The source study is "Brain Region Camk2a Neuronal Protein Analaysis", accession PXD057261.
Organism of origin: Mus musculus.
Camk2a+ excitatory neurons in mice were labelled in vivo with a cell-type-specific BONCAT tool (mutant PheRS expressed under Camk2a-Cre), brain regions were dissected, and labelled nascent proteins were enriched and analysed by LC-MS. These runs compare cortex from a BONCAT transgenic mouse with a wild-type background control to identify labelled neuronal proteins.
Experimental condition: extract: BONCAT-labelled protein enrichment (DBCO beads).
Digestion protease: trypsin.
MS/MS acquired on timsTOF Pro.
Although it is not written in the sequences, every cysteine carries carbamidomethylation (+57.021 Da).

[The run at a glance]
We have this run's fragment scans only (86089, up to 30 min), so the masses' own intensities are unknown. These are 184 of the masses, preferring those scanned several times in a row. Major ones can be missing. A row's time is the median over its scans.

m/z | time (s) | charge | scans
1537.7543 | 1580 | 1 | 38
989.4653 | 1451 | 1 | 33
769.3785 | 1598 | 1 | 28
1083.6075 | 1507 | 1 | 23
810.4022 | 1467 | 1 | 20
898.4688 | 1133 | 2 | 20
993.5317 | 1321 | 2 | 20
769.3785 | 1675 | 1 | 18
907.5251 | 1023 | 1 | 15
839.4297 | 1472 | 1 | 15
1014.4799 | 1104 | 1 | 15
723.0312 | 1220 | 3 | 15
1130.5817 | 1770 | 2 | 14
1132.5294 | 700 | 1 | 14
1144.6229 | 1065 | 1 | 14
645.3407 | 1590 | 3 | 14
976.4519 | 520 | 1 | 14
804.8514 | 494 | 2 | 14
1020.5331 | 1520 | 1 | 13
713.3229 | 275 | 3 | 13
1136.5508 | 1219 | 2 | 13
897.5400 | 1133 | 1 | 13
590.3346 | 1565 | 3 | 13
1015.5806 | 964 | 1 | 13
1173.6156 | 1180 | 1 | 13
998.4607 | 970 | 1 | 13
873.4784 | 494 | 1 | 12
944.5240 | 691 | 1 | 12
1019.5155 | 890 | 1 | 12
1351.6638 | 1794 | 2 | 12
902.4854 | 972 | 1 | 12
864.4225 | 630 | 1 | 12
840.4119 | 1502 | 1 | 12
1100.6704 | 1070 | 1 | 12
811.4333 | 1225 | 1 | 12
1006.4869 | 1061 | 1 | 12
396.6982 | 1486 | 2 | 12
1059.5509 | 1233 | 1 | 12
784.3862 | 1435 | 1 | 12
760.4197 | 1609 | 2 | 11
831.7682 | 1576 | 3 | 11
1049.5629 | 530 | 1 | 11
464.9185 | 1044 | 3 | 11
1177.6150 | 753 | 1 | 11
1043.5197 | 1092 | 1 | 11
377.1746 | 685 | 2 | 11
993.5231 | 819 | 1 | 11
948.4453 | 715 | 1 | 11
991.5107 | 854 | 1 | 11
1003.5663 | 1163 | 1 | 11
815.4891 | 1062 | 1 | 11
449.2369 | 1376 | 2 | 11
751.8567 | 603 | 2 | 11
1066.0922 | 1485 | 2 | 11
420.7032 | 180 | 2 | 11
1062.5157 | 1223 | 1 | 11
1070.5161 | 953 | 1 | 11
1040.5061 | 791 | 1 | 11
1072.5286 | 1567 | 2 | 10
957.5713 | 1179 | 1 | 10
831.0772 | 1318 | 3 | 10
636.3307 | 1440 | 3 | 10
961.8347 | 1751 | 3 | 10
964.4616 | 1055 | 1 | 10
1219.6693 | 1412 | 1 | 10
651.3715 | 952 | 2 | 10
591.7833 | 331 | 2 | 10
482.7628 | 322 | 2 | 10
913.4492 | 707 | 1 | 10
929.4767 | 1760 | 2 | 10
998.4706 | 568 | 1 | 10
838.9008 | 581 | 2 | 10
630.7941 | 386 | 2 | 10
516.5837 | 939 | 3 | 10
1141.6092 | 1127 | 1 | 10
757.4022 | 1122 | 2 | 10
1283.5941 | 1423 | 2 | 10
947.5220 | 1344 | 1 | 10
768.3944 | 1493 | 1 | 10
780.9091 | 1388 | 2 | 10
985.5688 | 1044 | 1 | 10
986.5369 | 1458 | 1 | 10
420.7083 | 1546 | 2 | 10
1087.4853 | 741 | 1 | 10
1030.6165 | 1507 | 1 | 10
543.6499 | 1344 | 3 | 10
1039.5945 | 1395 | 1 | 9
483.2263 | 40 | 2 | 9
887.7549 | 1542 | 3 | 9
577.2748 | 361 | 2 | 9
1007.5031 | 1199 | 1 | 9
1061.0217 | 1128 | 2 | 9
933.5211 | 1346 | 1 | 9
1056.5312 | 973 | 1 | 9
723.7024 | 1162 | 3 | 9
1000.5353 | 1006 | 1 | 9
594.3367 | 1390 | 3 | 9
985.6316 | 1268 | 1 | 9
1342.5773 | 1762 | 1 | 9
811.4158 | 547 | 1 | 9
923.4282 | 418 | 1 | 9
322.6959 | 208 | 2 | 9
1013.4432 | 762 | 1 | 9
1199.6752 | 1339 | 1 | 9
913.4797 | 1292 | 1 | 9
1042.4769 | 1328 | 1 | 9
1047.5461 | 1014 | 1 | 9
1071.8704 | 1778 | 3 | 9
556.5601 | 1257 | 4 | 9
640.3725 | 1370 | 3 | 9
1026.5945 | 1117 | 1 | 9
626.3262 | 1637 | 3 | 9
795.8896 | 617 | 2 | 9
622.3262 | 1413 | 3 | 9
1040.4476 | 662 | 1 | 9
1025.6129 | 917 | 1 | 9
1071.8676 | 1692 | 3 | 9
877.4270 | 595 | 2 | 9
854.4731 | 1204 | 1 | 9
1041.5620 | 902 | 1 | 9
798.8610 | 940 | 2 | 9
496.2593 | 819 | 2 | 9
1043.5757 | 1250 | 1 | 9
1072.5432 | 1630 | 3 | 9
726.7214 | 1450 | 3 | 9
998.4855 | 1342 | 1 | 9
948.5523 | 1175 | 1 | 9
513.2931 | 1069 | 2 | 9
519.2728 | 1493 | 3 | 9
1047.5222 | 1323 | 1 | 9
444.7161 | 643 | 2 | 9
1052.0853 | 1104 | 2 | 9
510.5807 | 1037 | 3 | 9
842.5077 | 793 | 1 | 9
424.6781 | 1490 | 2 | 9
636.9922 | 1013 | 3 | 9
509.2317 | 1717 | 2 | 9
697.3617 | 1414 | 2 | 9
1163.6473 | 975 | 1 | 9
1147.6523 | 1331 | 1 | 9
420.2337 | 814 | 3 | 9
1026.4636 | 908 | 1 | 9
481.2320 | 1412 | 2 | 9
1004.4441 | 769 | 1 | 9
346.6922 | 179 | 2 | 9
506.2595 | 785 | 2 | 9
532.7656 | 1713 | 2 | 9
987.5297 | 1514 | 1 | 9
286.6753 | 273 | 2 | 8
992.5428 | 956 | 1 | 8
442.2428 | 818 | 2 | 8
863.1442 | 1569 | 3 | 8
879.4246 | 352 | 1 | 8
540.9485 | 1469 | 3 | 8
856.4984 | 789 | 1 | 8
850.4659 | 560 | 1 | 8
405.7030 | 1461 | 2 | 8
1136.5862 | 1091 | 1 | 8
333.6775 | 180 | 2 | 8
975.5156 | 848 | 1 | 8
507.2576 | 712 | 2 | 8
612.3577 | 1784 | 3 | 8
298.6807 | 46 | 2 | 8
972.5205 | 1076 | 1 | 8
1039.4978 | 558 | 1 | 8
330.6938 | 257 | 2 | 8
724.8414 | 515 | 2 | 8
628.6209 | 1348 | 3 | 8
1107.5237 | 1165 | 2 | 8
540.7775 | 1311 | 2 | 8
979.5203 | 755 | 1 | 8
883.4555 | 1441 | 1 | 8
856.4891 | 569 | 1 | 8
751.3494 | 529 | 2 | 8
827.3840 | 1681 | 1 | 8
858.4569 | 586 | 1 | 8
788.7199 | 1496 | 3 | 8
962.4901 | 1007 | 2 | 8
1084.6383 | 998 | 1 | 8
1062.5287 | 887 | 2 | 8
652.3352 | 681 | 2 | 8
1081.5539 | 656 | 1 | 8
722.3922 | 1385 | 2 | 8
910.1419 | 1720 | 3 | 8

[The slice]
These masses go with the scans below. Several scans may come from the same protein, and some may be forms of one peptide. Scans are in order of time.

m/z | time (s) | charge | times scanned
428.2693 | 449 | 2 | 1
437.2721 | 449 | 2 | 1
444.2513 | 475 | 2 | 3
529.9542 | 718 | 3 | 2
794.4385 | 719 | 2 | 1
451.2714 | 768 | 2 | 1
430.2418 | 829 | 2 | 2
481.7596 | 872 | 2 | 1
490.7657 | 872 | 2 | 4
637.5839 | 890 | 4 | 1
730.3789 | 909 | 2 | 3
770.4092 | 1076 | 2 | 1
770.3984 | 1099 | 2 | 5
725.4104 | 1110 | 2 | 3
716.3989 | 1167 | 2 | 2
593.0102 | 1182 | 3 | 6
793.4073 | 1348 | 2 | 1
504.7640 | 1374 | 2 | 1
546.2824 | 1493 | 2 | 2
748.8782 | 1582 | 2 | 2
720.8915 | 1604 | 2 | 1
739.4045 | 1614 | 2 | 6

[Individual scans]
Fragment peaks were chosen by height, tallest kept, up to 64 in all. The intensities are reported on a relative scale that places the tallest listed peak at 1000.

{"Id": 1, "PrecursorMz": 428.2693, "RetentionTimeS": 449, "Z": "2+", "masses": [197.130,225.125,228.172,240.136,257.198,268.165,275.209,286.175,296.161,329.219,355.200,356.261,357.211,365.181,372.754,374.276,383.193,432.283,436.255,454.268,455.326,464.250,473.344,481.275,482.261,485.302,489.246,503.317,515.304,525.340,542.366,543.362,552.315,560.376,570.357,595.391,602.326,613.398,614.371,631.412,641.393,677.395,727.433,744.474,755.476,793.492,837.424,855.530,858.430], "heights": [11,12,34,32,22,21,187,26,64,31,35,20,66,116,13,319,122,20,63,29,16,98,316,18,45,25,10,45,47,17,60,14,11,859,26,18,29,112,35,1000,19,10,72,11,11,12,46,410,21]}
Shortlist:
1) E(-18.01)IASVVKK	fairly high
From: Aspartate aminotransferase, mitochondrial (Got2, P05202)
Labelled peaks: 275.209 [y2]; 374.276 [y3]; 473.344 [y4]; 560.376 [y5]; 631.412 [y6]; 372.754 [y7²⁺]; 225.125 [b2]; 296.161 [b3]; 383.193 [b4]; 482.261 [b5]; 257.198 [y2-H2O]; 542.366 [y5-H2O]; 613.398 [y6-H2O]; 365.181 [b4-H2O]; 464.250 [b5-H2O]; 197.130 [a2]; 268.165 [a3]; 355.200 [a4]; 454.268 [a5]; 855.530 [p]; 228.172 [int(VK)]; 286.175 [int(SVV)]; 357.211 [int(ASVV)]

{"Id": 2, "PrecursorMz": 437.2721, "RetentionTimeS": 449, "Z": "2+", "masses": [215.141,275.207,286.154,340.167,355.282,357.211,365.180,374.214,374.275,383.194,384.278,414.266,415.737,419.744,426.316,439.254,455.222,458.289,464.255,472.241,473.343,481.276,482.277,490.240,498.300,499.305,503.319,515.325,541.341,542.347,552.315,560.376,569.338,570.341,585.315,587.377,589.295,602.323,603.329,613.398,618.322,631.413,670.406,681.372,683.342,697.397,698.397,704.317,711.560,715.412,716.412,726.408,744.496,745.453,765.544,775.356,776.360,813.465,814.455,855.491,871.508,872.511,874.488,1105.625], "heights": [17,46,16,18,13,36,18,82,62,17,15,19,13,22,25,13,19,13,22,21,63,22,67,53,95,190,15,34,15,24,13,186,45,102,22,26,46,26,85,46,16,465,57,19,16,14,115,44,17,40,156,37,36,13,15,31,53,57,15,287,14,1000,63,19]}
Against scan 1, this peptide measures about 18.01 Da heavier. Shared peaks include scan 1's y2, y3, y4, y5 and y6.
Shortlist:
1) EIASVVKK	high
From: Aspartate aminotransferase, mitochondrial (Got2, P05202)
Labelled peaks: 275.207 [y2]; 374.275 [y3]; 473.343 [y4]; 560.376 [y5]; 631.413 [y6]; 744.496 [y7]; 613.398 [y6-H2O]; 383.194 [b4-H2O]; 215.141 [a2]; 357.211 [int(ASVV)]
Further peaks fit a co-eluting peptide: RLLDAQR [z=2] - 374.214 [y3]; 498.300 [b4]; 569.338 [b5]; 602.323 [y5]; 697.397 [b6]; 715.412 [y6]

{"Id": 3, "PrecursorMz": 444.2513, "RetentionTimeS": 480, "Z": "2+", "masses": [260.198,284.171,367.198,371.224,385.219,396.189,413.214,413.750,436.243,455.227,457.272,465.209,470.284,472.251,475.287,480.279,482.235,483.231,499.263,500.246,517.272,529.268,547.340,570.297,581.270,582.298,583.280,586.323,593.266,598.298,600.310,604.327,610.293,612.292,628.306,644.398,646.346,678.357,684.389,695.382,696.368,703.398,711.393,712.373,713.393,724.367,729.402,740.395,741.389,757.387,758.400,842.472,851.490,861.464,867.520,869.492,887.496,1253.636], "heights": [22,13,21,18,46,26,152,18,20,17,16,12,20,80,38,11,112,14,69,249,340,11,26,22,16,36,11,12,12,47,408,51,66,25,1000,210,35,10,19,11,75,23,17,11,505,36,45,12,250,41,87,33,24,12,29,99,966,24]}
Shortlist:
1) (+27.99)-RVESQLK	fairly high
From: Aspartate aminotransferase, mitochondrial (Got2, P05202)
Labelled peaks: 260.198 [y2]; 475.287 [y4]; 604.327 [y5]; 703.398 [y6]; 284.171 [b2]; 413.214 [b3]; 500.246 [b4]; 628.306 [b5]; 741.389 [b6]; 457.272 [y4-H2O]; 586.323 [y5-H2O]; 396.189 [b3-NH3]; 482.235 [b4-H2O]; 610.293 [b5-H2O]; 724.367 [b6-NH3]; 385.219 [a3]; 472.251 [a4]; 600.310 [a5]; 713.393 [a6]; 887.496 [p]

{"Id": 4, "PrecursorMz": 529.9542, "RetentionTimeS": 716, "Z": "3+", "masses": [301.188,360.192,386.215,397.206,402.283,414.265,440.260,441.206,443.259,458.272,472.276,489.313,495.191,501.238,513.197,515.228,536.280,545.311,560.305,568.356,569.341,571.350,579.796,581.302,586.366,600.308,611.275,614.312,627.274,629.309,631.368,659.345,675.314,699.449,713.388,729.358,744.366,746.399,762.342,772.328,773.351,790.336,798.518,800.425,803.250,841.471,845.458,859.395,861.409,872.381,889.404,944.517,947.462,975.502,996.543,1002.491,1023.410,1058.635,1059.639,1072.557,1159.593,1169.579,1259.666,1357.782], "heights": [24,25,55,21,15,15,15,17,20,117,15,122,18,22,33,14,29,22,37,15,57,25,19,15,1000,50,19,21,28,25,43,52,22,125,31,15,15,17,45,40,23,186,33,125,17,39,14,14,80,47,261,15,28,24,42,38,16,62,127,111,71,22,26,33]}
Shortlist:
1) DDNGKPYVLPSVRK	high
From: Aspartate aminotransferase, mitochondrial (Got2, P05202)
Labelled peaks: 402.283 [y3]; 489.313 [y4]; 586.366 [y5]; 699.449 [y6]; 798.518 [y7]; 1058.635 [y9]; 1357.782 [y12]; 627.274 [b6]; 790.336 [b7]; 889.404 [b8]; 1002.491 [b9]; 568.356 [y5-H2O]; 569.341 [y5-NH3]; 513.197 [b5-NH3]; 772.328 [b7-H2O]; 872.381 [b8-NH3]; 762.342 [a7]; 861.409 [a8]; 360.192 [int(PYV)]; 440.260 [int(PSVR)]
Further peaks fit a co-eluting peptide: IM(+15.99)SIVDPNR [z=2] - 386.215 [y3]; 501.238 [y4]; 600.308 [y5]; 713.388 [y6]; 800.425 [y7]; 947.462 [y8]

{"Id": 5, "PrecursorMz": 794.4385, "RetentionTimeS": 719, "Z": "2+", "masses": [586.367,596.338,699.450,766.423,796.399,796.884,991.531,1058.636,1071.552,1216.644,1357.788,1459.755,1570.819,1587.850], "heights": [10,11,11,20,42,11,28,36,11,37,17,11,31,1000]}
The same neutral mass as scan 4, in a different charge state and at about the same time. The peaks in common include that scan's y5, y6, y9 and y12.
Shortlist:
1) DDNGKPYVLPSVRK	fairly high
From: Aspartate aminotransferase, mitochondrial (Got2, P05202)
Labelled peaks: 586.367 [y5]; 699.450 [y6]; 1058.636 [y9]; 1357.788 [y12]; 1587.850 [p]

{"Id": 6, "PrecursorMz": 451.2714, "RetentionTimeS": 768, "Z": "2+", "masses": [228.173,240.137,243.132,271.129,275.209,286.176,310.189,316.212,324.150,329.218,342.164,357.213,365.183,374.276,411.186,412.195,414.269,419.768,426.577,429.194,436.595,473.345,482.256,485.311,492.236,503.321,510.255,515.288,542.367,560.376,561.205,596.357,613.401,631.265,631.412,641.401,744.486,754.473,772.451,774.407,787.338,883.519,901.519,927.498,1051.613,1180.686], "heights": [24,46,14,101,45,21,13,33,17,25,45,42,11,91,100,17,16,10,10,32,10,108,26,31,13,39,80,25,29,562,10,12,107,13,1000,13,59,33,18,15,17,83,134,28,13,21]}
Compared with scan 2, this peptide measures about 28.00 Da heavier. Shared peaks include scan 2's y2, y3, y4, y5, y6 and y7.
Shortlist:
1) (+27.99)-EIASVVKK	fairly high
From: Aspartate aminotransferase, mitochondrial (Got2, P05202)
Labelled peaks: 275.209 [y2]; 374.276 [y3]; 473.345 [y4]; 560.376 [y5]; 631.412 [y6]; 316.212 [y6²⁺]; 744.486 [y7]; 271.129 [b2]; 342.164 [b3]; 429.194 [b4]; 542.367 [y5-H2O]; 613.401 [y6-H2O]; 324.150 [b3-H2O]; 411.186 [b4-H2O]; 510.255 [b5-H2O]; 243.132 [a2]; 286.176 [int(SVV)]; 357.213 [int(ASVV)]; 414.269 [int(SVVK)]

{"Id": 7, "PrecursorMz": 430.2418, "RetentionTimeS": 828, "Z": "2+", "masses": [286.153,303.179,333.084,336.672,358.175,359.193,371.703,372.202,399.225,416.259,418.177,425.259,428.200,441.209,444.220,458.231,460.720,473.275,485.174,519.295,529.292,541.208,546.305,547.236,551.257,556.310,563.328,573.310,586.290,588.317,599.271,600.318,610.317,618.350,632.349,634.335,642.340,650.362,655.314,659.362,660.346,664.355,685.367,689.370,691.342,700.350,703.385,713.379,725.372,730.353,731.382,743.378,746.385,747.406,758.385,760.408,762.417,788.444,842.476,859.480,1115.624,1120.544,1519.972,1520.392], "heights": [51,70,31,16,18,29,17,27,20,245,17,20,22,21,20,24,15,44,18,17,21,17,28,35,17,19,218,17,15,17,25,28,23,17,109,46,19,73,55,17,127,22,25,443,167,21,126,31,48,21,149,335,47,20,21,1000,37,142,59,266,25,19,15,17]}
Shortlist:
1) VGAS(-18.01)FLQR	medium
From: Aspartate aminotransferase, mitochondrial (Got2, P05202), if the peptide is right
Labelled peaks: 303.179 [y2]; 416.259 [y3]; 563.328 [y4]; 632.349 [y5]; 703.385 [y6]; 760.408 [y7]; 444.220 [b5]; 685.367 [b7]; 286.153 [y2-NH3]; 546.305 [y4-NH3]; 743.378 [y7-NH3]; 371.703 [y7-H2O²⁺]; 859.480 [p]

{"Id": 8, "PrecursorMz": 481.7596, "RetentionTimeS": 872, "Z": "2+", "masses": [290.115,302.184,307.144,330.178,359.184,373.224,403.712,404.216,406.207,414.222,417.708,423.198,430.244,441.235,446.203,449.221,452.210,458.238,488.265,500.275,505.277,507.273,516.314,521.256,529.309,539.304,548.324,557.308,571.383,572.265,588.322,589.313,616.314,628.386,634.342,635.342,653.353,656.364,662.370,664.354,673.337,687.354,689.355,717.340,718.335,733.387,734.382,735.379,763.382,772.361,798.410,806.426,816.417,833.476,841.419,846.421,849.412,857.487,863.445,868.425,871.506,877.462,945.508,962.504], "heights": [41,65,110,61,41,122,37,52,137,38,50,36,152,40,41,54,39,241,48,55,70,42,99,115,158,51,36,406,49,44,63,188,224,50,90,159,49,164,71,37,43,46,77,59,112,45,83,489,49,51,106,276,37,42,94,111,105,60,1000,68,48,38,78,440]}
Shortlist:
1) VGAFT(-18.01)VVCK	fairly high
From: Aspartate aminotransferase, mitochondrial (Got2, P05202)
Labelled peaks: 307.144 [y2]; 406.207 [y3]; 505.277 [y4]; 588.322 [y5]; 735.379 [y6]; 806.426 [y7]; 403.712 [y7²⁺]; 863.445 [y8]; 458.238 [b5]; 557.308 [b6]; 656.364 [b7]; 816.417 [b8]; 290.115 [y2-NH3]; 846.421 [y8-NH3]; 539.304 [b6-H2O]; 798.410 [b8-H2O]; 430.244 [a5]; 529.309 [a6]; 962.504 [p]; 330.178 [int(FT(-18.01)V)]

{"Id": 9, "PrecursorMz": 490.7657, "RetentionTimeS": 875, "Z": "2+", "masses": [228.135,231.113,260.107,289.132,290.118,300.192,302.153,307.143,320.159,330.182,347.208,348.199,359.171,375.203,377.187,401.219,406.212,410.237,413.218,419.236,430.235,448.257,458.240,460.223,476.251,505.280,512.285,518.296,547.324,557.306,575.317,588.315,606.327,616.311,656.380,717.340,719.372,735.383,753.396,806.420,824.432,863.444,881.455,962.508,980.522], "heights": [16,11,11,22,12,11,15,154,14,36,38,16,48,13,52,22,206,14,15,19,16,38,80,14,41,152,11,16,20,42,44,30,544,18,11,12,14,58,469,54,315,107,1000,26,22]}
Against scan 8, this peptide measures about 18.01 Da heavier. Shared peaks include that scan's y2, y3 and y4. Shifted by that mass: that scan's b5 to 476.251, b6 to 575.317, y5 to 606.327, y6 to 753.396, y7 to 824.432.
Shortlist:
1) VGAFTVVCK	high
From: Aspartate aminotransferase, mitochondrial (Got2, P05202)
Labelled peaks: 307.143 [y2]; 406.212 [y3]; 505.280 [y4]; 606.327 [y5]; 753.396 [y6]; 824.432 [y7]; 881.455 [y8]; 228.135 [b3]; 375.203 [b4]; 476.251 [b5]; 575.317 [b6]; 289.132 [y2-H2O]; 290.118 [y2-NH3]; 588.315 [y5-H2O]; 735.383 [y6-H2O]; 806.420 [y7-H2O]; 863.444 [y8-H2O]; 458.240 [b5-H2O]; 557.306 [b6-H2O]; 656.380 [b7-H2O]; 347.208 [a4]; 448.257 [a5]; 547.324 [a6]; 980.522 [p]; 260.107 [int(VC)]; 300.192 [int(TVV)]; 320.159 [int(AFT)]; 460.223 [int(TVVC)]

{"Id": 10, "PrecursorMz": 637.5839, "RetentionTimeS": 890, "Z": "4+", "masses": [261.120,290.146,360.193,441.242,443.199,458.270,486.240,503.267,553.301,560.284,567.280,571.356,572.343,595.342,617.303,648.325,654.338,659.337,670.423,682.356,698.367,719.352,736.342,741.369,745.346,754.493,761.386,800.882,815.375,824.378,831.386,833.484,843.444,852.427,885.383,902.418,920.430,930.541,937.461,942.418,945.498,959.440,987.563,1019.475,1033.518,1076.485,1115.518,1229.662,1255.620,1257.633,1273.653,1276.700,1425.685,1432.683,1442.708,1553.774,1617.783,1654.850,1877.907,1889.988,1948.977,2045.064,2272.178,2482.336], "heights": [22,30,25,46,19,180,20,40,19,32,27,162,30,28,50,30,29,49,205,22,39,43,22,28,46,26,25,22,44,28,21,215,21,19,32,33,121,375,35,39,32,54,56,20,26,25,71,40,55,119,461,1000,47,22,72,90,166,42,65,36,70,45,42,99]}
Shortlist:
1) KM(+15.99)NLGVGAYRD(-18.01)DNGKPYVLPSVR	very low
2) KM(+15.99)NLGVGAYRDD(-18.01)NGKPYVLPSVR	very low
The fragments leave the site open.
From: Aspartate aminotransferase, mitochondrial (Got2, P05202), if the peptide is right
Labelled peaks (top candidate): 458.270 [y4]; 571.356 [y5]; 670.423 [y6]; 833.484 [y7]; 930.541 [y8]; 2045.064 [y19]; 682.356 [y19³⁺]; 2272.178 [y21]; 503.267 [b4]; 560.284 [b5]; 1432.683 [b13]; 745.346 [b14²⁺]; 1617.783 [b15]; 1877.907 [b17]; 441.242 [y4-NH3]; 486.240 [b4-NH3]; 698.367 [b7-H2O]; 1425.685 [b14-CH4SO]; 736.342 [b14-H2O²⁺]; 1553.774 [b15-CH4SO]; 800.882 [b15-NH3²⁺]; 360.193 [int(PYV)]

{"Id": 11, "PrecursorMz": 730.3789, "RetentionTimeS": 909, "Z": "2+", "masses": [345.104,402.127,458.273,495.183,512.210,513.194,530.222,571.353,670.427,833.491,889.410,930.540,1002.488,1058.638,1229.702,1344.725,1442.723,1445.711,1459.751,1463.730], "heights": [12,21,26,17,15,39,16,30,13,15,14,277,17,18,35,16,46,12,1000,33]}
Against scan 4, the neutral mass is about 128.10 Da lighter. The peaks in common include that scan's b8 and b9. Shifted by that mass: that scan's y5 to 458.273 (y4 here), y6 to 571.353 (y5 here), y7 to 670.427 (y6 here), y9 to 930.540 (y8 here), y12 to 1229.702 (y11 here).
Shortlist:
1) DDNGKPYVLPSVR	high
From: Aspartate aminotransferase, mitochondrial (Got2, P05202)
Labelled peaks: 458.273 [y4]; 571.353 [y5]; 670.427 [y6]; 833.491 [y7]; 930.540 [y8]; 1058.638 [y9]; 1229.702 [y11]; 1344.725 [y12]; 345.104 [b3]; 402.127 [b4]; 530.222 [b5]; 889.410 [b8]; 1002.488 [b9]; 512.210 [b5-H2O]; 513.194 [b5-NH3]; 1459.751 [p]

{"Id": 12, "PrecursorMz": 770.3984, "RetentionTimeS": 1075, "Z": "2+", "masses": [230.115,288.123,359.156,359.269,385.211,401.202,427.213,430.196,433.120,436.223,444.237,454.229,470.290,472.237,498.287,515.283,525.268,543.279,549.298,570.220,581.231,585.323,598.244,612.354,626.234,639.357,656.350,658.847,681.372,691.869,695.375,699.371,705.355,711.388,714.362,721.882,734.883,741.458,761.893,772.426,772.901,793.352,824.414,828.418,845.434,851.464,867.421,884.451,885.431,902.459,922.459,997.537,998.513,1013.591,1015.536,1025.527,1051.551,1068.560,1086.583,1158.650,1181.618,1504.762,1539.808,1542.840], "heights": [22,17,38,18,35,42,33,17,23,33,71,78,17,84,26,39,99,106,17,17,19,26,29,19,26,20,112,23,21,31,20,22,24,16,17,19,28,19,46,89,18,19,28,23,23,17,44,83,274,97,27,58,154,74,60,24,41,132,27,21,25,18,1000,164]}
Shortlist:
1) ASAELALGE(-18.01)NNEVLK	very low
From: Aspartate aminotransferase, mitochondrial (Got2, P05202), if the peptide is right
Labelled peaks: 359.269 [y3]; 884.451 [y8]; 997.537 [y9]; 1068.560 [y10]; 734.883 [y14²⁺]; 230.115 [b3]; 359.156 [b4]; 472.237 [b5]; 543.279 [b6]; 656.350 [b7]; 824.414 [b9]; 470.290 [y4-H2O]; 585.323 [y5-NH3]; 699.371 [y6-NH3]; 867.421 [y8-NH3]; 1051.551 [y10-NH3]; 454.229 [b5-H2O]; 525.268 [b6-H2O]; 695.375 [b8-H2O]; 515.283 [a6]; 761.893 [p-NH3²⁺]; 1539.808 [p]; 385.211 [int(AELA)]; 401.202 [int(SAEL)]

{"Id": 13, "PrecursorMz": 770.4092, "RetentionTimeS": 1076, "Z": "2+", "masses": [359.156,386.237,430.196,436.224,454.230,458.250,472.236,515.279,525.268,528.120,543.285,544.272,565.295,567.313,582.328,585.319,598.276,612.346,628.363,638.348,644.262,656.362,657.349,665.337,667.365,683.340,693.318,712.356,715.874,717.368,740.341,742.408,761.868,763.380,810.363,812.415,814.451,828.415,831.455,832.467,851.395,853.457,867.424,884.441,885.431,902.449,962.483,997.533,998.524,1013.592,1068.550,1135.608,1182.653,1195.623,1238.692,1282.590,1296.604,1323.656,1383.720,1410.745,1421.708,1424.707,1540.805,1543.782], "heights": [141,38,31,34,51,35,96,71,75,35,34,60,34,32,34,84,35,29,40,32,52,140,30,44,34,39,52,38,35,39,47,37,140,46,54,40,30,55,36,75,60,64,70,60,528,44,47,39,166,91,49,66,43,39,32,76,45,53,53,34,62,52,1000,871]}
Shortlist: no peptide assigned

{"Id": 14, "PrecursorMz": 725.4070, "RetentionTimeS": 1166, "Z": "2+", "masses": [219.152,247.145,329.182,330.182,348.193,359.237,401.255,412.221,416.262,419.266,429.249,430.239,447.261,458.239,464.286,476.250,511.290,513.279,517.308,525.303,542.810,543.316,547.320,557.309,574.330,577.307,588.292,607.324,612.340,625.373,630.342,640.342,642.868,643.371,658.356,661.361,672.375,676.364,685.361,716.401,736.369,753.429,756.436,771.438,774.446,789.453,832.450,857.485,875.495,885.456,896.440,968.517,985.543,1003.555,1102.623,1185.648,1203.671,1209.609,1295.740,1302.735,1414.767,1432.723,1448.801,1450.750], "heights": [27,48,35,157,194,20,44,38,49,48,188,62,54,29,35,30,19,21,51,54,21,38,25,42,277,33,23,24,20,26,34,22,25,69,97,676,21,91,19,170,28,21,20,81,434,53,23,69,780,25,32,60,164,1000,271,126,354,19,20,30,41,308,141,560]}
Shortlist:
1) FVTVQTISGTGALR	high
From: Aspartate aminotransferase, mitochondrial (Got2, P05202)
Labelled peaks: 359.237 [y3]; 416.262 [y4]; 517.308 [y5]; 574.330 [y6]; 661.361 [y7]; 774.446 [y8]; 875.495 [y9]; 1003.555 [y10]; 1102.623 [y11]; 1203.671 [y12]; 1302.735 [y13]; 247.145 [b2]; 348.193 [b3]; 447.261 [b4]; 676.364 [b6]; 789.453 [b7]; 756.436 [y8-H2O]; 857.485 [y9-H2O]; 985.543 [y10-H2O]; 542.810 [y11-H2O²⁺]; 1185.648 [y12-H2O]; 642.868 [y13-H2O²⁺]; 330.182 [b3-H2O]; 429.249 [b4-H2O]; 557.309 [b5-H2O]; 658.356 [b6-H2O]; 771.438 [b7-H2O]; 219.152 [a2]; 419.266 [a4]; 716.401 [p-H2O²⁺]; 329.182 [int(TVQ)]

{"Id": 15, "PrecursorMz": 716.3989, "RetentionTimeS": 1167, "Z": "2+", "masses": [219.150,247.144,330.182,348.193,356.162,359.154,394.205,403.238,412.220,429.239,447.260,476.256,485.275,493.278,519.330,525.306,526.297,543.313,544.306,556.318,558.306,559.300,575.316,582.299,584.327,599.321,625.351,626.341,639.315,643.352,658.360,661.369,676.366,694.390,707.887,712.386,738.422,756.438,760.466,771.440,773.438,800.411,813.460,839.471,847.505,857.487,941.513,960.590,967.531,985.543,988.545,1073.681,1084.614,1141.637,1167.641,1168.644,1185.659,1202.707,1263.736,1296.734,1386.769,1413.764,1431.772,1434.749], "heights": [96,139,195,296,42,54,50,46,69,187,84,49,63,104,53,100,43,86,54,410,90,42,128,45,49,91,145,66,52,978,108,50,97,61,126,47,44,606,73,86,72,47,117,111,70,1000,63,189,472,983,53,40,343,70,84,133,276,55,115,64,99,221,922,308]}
Compared with scan 14, the neutral mass is about 18.02 Da lighter. The peaks in common include scan 14's b2, b3, b4 and b6. Moved by the same mass: scan 14's y6 to 556.318, y7 to 643.352, y8 to 756.438, y9 to 857.487, y10 to 985.543.
Shortlist:
1) FVTVQTISGT(-18.01)GALR	medium
From: Aspartate aminotransferase, mitochondrial (Got2, P05202), if the peptide is right
Labelled peaks: 556.318 [y6]; 643.352 [y7]; 756.438 [y8]; 857.487 [y9]; 429.239 [y9²⁺]; 985.543 [y10]; 493.278 [y10²⁺]; 1084.614 [y11]; 1185.659 [y12]; 247.144 [b2]; 348.193 [b3]; 447.260 [b4]; 575.316 [b5]; 676.366 [b6]; 625.351 [y7-H2O]; 738.422 [y8-H2O]; 839.471 [y9-H2O]; 967.531 [y10-H2O]; 1167.641 [y12-H2O]; 1168.644 [y12-NH3]; 584.327 [y12-H2O²⁺]; 330.182 [b3-H2O]; 658.360 [b6-H2O]; 771.440 [b7-H2O]; 219.150 [a2]; 707.887 [p-NH3²⁺]

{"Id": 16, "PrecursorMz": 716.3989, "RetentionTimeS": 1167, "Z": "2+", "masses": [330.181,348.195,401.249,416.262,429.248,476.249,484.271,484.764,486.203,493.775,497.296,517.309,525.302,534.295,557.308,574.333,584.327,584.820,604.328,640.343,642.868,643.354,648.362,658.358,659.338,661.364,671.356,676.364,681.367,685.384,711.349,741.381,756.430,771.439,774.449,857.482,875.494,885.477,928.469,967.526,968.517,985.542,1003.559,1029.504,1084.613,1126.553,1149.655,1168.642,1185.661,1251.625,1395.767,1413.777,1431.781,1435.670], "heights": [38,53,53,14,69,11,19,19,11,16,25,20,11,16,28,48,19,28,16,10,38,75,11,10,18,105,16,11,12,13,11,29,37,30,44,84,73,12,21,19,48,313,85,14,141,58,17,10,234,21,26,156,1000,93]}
Shortlist:
1) FVTVQT(-18.01)ISGTGALR	very low
From: Aspartate aminotransferase, mitochondrial (Got2, P05202), if the peptide is right
Labelled peaks: 416.262 [y4]; 517.309 [y5]; 574.333 [y6]; 661.364 [y7]; 774.449 [y8]; 857.482 [y9]; 429.248 [y9²⁺]; 985.542 [y10]; 1084.613 [y11]; 1185.661 [y12]; 642.868 [y13²⁺]; 348.195 [b3]; 658.358 [b6]; 771.439 [b7]; 643.354 [y7-H2O]; 756.430 [y8-H2O]; 967.526 [y10-H2O]; 968.517 [y10-NH3]; 484.271 [y10-H2O²⁺]; 484.764 [y10-NH3²⁺]; 534.295 [y11-NH3²⁺]; 1168.642 [y12-NH3]; 584.327 [y12-H2O²⁺]; 584.820 [y12-NH3²⁺]; 330.181 [b3-H2O]; 557.308 [b5-H2O]; 640.343 [b6-H2O]

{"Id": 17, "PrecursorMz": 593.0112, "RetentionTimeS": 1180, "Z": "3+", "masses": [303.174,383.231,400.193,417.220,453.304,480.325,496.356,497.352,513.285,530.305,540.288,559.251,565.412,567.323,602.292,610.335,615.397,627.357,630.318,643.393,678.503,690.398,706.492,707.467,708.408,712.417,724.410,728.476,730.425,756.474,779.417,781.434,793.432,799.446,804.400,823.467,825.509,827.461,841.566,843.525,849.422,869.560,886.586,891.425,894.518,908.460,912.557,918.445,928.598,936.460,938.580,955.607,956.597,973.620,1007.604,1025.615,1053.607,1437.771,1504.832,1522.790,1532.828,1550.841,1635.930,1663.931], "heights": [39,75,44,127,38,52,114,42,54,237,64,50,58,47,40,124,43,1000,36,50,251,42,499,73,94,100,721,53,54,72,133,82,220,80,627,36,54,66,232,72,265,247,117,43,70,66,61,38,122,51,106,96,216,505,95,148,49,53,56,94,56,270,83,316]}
Shortlist:
1) ILIRPLYSN(-17.03)PPLNGAR	fairly high
From: Aspartate aminotransferase, mitochondrial (Got2, P05202)
Labelled peaks: 303.174 [y3]; 417.220 [y4]; 530.305 [y5]; 627.357 [y6]; 724.410 [y7]; 908.460 [y9]; 1437.771 [y13]; 1550.841 [y14]; 1663.931 [y15]; 496.356 [b4]; 706.492 [b6]; 869.560 [b7]; 956.597 [b8]; 1053.607 [b9]; 400.193 [y4-NH3]; 513.285 [y5-NH3]; 610.335 [y6-NH3]; 804.400 [y8-NH3]; 891.425 [y9-NH3]; 1532.828 [y14-H2O]; 823.467 [y15-H2O²⁺]; 938.580 [b8-H2O]; 567.323 [b10-NH3²⁺]; 793.432 [b15-NH3²⁺]; 678.503 [a6]; 841.566 [a7]; 928.598 [a8]; 1025.615 [a9]

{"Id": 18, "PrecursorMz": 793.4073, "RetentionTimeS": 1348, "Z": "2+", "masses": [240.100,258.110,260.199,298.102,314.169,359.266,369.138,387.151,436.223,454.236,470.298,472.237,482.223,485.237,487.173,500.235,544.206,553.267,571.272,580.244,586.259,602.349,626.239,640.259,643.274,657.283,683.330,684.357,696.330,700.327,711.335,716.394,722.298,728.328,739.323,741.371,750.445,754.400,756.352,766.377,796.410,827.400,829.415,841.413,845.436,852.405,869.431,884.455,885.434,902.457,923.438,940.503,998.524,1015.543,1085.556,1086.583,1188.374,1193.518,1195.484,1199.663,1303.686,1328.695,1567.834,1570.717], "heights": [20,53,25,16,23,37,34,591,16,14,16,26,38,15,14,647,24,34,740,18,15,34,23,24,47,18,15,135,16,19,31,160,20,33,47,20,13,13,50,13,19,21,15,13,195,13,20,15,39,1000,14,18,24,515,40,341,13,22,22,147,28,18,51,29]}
Shortlist:
1) (+27.99)-ASAELALGENNEVLK	fairly high
From: Aspartate aminotransferase, mitochondrial (Got2, P05202)
Labelled peaks: 260.199 [y2]; 359.266 [y3]; 602.349 [y5]; 716.394 [y6]; 845.436 [y7]; 902.457 [y8]; 1015.543 [y9]; 1086.583 [y10]; 1199.663 [y11]; 1328.695 [y12]; 258.110 [b3]; 387.151 [b4]; 500.235 [b5]; 571.272 [b6]; 684.357 [b7]; 741.371 [b8]; 470.298 [y4-H2O]; 884.455 [y8-H2O]; 885.434 [y8-NH3]; 998.524 [y9-NH3]; 240.100 [b3-H2O]; 369.138 [b4-H2O]; 482.223 [b5-H2O]; 553.267 [b6-H2O]; 852.405 [b9-H2O]; 472.237 [a5]; 314.169 [int(AEL)]

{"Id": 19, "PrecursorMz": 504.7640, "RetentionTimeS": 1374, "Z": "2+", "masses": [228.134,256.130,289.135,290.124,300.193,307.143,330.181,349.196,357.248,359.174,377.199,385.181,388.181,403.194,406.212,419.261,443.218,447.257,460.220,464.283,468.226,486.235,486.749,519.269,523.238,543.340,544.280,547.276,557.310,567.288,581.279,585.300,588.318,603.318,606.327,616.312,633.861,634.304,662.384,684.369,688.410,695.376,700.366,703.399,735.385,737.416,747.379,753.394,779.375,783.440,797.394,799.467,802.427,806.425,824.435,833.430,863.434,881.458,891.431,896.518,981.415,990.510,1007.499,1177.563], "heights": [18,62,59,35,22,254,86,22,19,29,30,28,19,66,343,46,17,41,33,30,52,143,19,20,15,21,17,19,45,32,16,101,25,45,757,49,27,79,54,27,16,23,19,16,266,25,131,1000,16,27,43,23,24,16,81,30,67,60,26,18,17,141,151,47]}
Relative to scan 9, the neutral mass is about 28.00 Da heavier. Recurring here: that scan's y2, y3, y5, y6, y7 and y8. Shifted by that mass: scan 9's b3 to 256.130, b4 to 403.194, b6 to 603.318.
Shortlist:
1) (+27.99)-VGAFTVVCK	fairly high
From: Aspartate aminotransferase, mitochondrial (Got2, P05202)
Labelled peaks: 307.143 [y2]; 406.212 [y3]; 606.327 [y5]; 753.394 [y6]; 377.199 [y6²⁺]; 824.435 [y7]; 881.458 [y8]; 256.130 [b3]; 403.194 [b4]; 603.318 [b6]; 289.135 [y2-H2O]; 588.318 [y5-H2O]; 735.385 [y6-H2O]; 806.425 [y7-H2O]; 863.434 [y8-H2O]; 385.181 [b4-H2O]; 486.235 [b5-H2O]; 585.300 [b6-H2O]; 684.369 [b7-H2O]; 228.134 [a3]; 300.193 [int(TVV)]; 359.174 [int(VVC)]; 447.257 [int(FTVV)]; 460.220 [int(TVVC)]

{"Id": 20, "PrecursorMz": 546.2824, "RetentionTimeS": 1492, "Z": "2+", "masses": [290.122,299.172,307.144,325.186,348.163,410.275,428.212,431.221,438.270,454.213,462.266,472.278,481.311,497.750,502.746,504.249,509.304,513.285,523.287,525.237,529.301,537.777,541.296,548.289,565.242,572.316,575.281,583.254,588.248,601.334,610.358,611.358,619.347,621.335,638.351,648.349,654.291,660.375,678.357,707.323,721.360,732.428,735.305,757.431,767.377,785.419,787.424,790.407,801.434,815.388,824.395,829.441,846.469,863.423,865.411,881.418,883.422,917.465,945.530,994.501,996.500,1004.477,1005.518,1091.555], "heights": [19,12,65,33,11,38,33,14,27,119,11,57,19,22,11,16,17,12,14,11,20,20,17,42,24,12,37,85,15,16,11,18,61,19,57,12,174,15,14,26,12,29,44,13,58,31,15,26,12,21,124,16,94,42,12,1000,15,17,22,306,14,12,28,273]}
Shortlist:
1) PIGGLAEFCK	high
From: Aspartate aminotransferase, mitochondrial (Got2, P05202)
Labelled peaks: 307.144 [y2]; 454.213 [y3]; 583.254 [y4]; 654.291 [y5]; 767.377 [y6]; 824.395 [y7]; 881.418 [y8]; 994.501 [y9]; 497.750 [y9²⁺]; 325.186 [b4]; 438.270 [b5]; 509.304 [b6]; 638.351 [b7]; 785.419 [b8]; 565.242 [y4-H2O]; 410.275 [a5]; 481.311 [a6]; 610.358 [a7]; 1091.555 [p]; 299.172 [int(GGLA)]

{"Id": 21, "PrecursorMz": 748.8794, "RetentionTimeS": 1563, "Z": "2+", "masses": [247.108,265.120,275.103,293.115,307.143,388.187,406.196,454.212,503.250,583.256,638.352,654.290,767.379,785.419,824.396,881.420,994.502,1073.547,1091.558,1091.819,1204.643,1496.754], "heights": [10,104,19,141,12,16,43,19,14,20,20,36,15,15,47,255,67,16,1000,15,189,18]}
Against scan 20, this peptide measures about 405.19 Da heavier. The peaks in common include that scan's y2, y3, y4, y5, y6, y7, y8 and y9.
Shortlist:
1) EYLPIGGLAEFCK	high
From: Aspartate aminotransferase, mitochondrial (Got2, P05202)
Labelled peaks: 307.143 [y2]; 454.212 [y3]; 583.256 [y4]; 654.290 [y5]; 767.379 [y6]; 824.396 [y7]; 881.420 [y8]; 994.502 [y9]; 1091.558 [y10]; 1204.643 [y11]; 293.115 [b2]; 406.196 [b3]; 503.250 [b4]; 1073.547 [y10-H2O]; 275.103 [b2-H2O]; 388.187 [b3-H2O]; 265.120 [a2]; 1496.754 [p]

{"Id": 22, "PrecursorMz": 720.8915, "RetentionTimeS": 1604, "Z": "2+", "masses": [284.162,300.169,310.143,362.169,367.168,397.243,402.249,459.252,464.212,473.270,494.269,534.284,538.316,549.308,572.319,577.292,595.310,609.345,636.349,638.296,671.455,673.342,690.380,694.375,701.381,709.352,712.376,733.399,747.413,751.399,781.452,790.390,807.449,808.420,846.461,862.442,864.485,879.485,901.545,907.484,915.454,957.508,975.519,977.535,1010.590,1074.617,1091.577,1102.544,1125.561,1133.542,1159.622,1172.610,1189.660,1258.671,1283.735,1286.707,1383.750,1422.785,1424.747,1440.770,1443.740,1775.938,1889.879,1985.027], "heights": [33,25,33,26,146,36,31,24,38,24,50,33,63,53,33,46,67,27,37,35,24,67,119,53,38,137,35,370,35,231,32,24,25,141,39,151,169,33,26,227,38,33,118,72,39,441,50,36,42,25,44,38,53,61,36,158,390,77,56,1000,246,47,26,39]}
Shortlist:
1) GPPDPILGVTEAFK	high
From: Aspartate aminotransferase, mitochondrial (Got2, P05202)
Labelled peaks: 494.269 [y4]; 595.310 [y5]; 694.375 [y6]; 751.399 [y7]; 864.485 [y8]; 1074.617 [y10]; 1189.660 [y11]; 1286.707 [y12]; 1383.750 [y13]; 367.168 [b4]; 464.212 [b5]; 577.292 [b6]; 690.380 [b7]; 747.413 [b8]; 846.461 [b9]; 733.399 [y7-H2O]; 1172.610 [y11-NH3]; 712.376 [p-NH3²⁺]; 1440.770 [p]

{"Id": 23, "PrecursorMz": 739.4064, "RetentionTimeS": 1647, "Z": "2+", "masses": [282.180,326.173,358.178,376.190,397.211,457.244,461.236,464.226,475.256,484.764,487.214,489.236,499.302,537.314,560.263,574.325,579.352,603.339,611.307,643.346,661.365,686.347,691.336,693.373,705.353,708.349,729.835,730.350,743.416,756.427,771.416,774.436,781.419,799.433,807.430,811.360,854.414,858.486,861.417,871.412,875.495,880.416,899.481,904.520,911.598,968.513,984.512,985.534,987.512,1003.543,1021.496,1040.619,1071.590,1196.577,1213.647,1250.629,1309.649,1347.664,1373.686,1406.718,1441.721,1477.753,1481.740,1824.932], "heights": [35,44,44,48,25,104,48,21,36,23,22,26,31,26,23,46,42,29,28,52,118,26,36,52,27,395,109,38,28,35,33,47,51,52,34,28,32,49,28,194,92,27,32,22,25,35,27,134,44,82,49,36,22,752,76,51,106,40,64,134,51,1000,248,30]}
Shortlist:
1) (+27.99)-FVTVQTISGTGALR	very low
From: Aspartate aminotransferase, mitochondrial (Got2, P05202), if the peptide is right
Labelled peaks: 574.325 [y6]; 661.365 [y7]; 774.436 [y8]; 875.495 [y9]; 1003.543 [y10]; 376.190 [b3]; 475.256 [b4]; 499.302 [y5-H2O]; 643.346 [y7-H2O]; 756.427 [y8-H2O]; 985.534 [y10-H2O]; 358.178 [b3-H2O]; 457.244 [b4-H2O]; 686.347 [b6-H2O]; 799.433 [b7-H2O]

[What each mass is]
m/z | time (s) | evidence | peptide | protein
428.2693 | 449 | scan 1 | E(-18.01)IASVVKK | Got2
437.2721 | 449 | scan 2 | EIASVVKK | Got2
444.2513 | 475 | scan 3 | (+27.99)-RVESQLK | Got2
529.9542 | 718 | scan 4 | DDNGKPYVLPSVRK | Got2
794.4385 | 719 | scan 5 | DDNGKPYVLPSVRK | Got2
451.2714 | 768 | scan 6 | (+27.99)-EIASVVKK | Got2
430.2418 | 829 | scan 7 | VGAS(-18.01)FLQR (uncertain) | Got2, if the peptide is right
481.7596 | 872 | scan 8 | VGAFT(-18.01)VVCK | Got2
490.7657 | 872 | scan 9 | VGAFTVVCK | Got2
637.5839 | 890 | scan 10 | KM(+15.99)NLGVGAYRD(-18.01)DNGKPYVLPSVR (only a guess) | Got2, if the peptide is right
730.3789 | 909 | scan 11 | DDNGKPYVLPSVR | Got2
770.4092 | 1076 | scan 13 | unknown | -
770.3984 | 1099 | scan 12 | ASAELALGE(-18.01)NNEVLK (only a guess) | Got2, if the peptide is right
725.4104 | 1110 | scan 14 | FVTVQTISGTGALR | Got2
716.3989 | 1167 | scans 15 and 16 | FVTVQTISGT(-18.01)GALR (uncertain) | Got2, if the peptide is right
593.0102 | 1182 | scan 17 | ILIRPLYSN(-17.03)PPLNGAR | Got2
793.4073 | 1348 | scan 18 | (+27.99)-ASAELALGENNEVLK | Got2
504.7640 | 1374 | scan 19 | (+27.99)-VGAFTVVCK | Got2
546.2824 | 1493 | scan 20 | PIGGLAEFCK | Got2
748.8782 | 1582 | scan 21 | EYLPIGGLAEFCK | Got2
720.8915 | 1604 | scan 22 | GPPDPILGVTEAFK | Got2
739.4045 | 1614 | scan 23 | (+27.99)-FVTVQTISGTGALR (only a guess) | Got2, if the peptide is right

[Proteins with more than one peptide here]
- Scans 1, 2, 3, 4, 5, 6, 8, 9, 11, 14, 17, 18, 19, 20, 21 and 22: 11 peptides of Aspartate aminotransferase, mitochondrial (Got2, P05202). These scans cover residues 39-52, 69-82, 95-122, 126-139, 228-235, 288-296 and 303-325 of its 430 residues. Scans 7, 10, 12, 15, 16 and 23 may belong here too.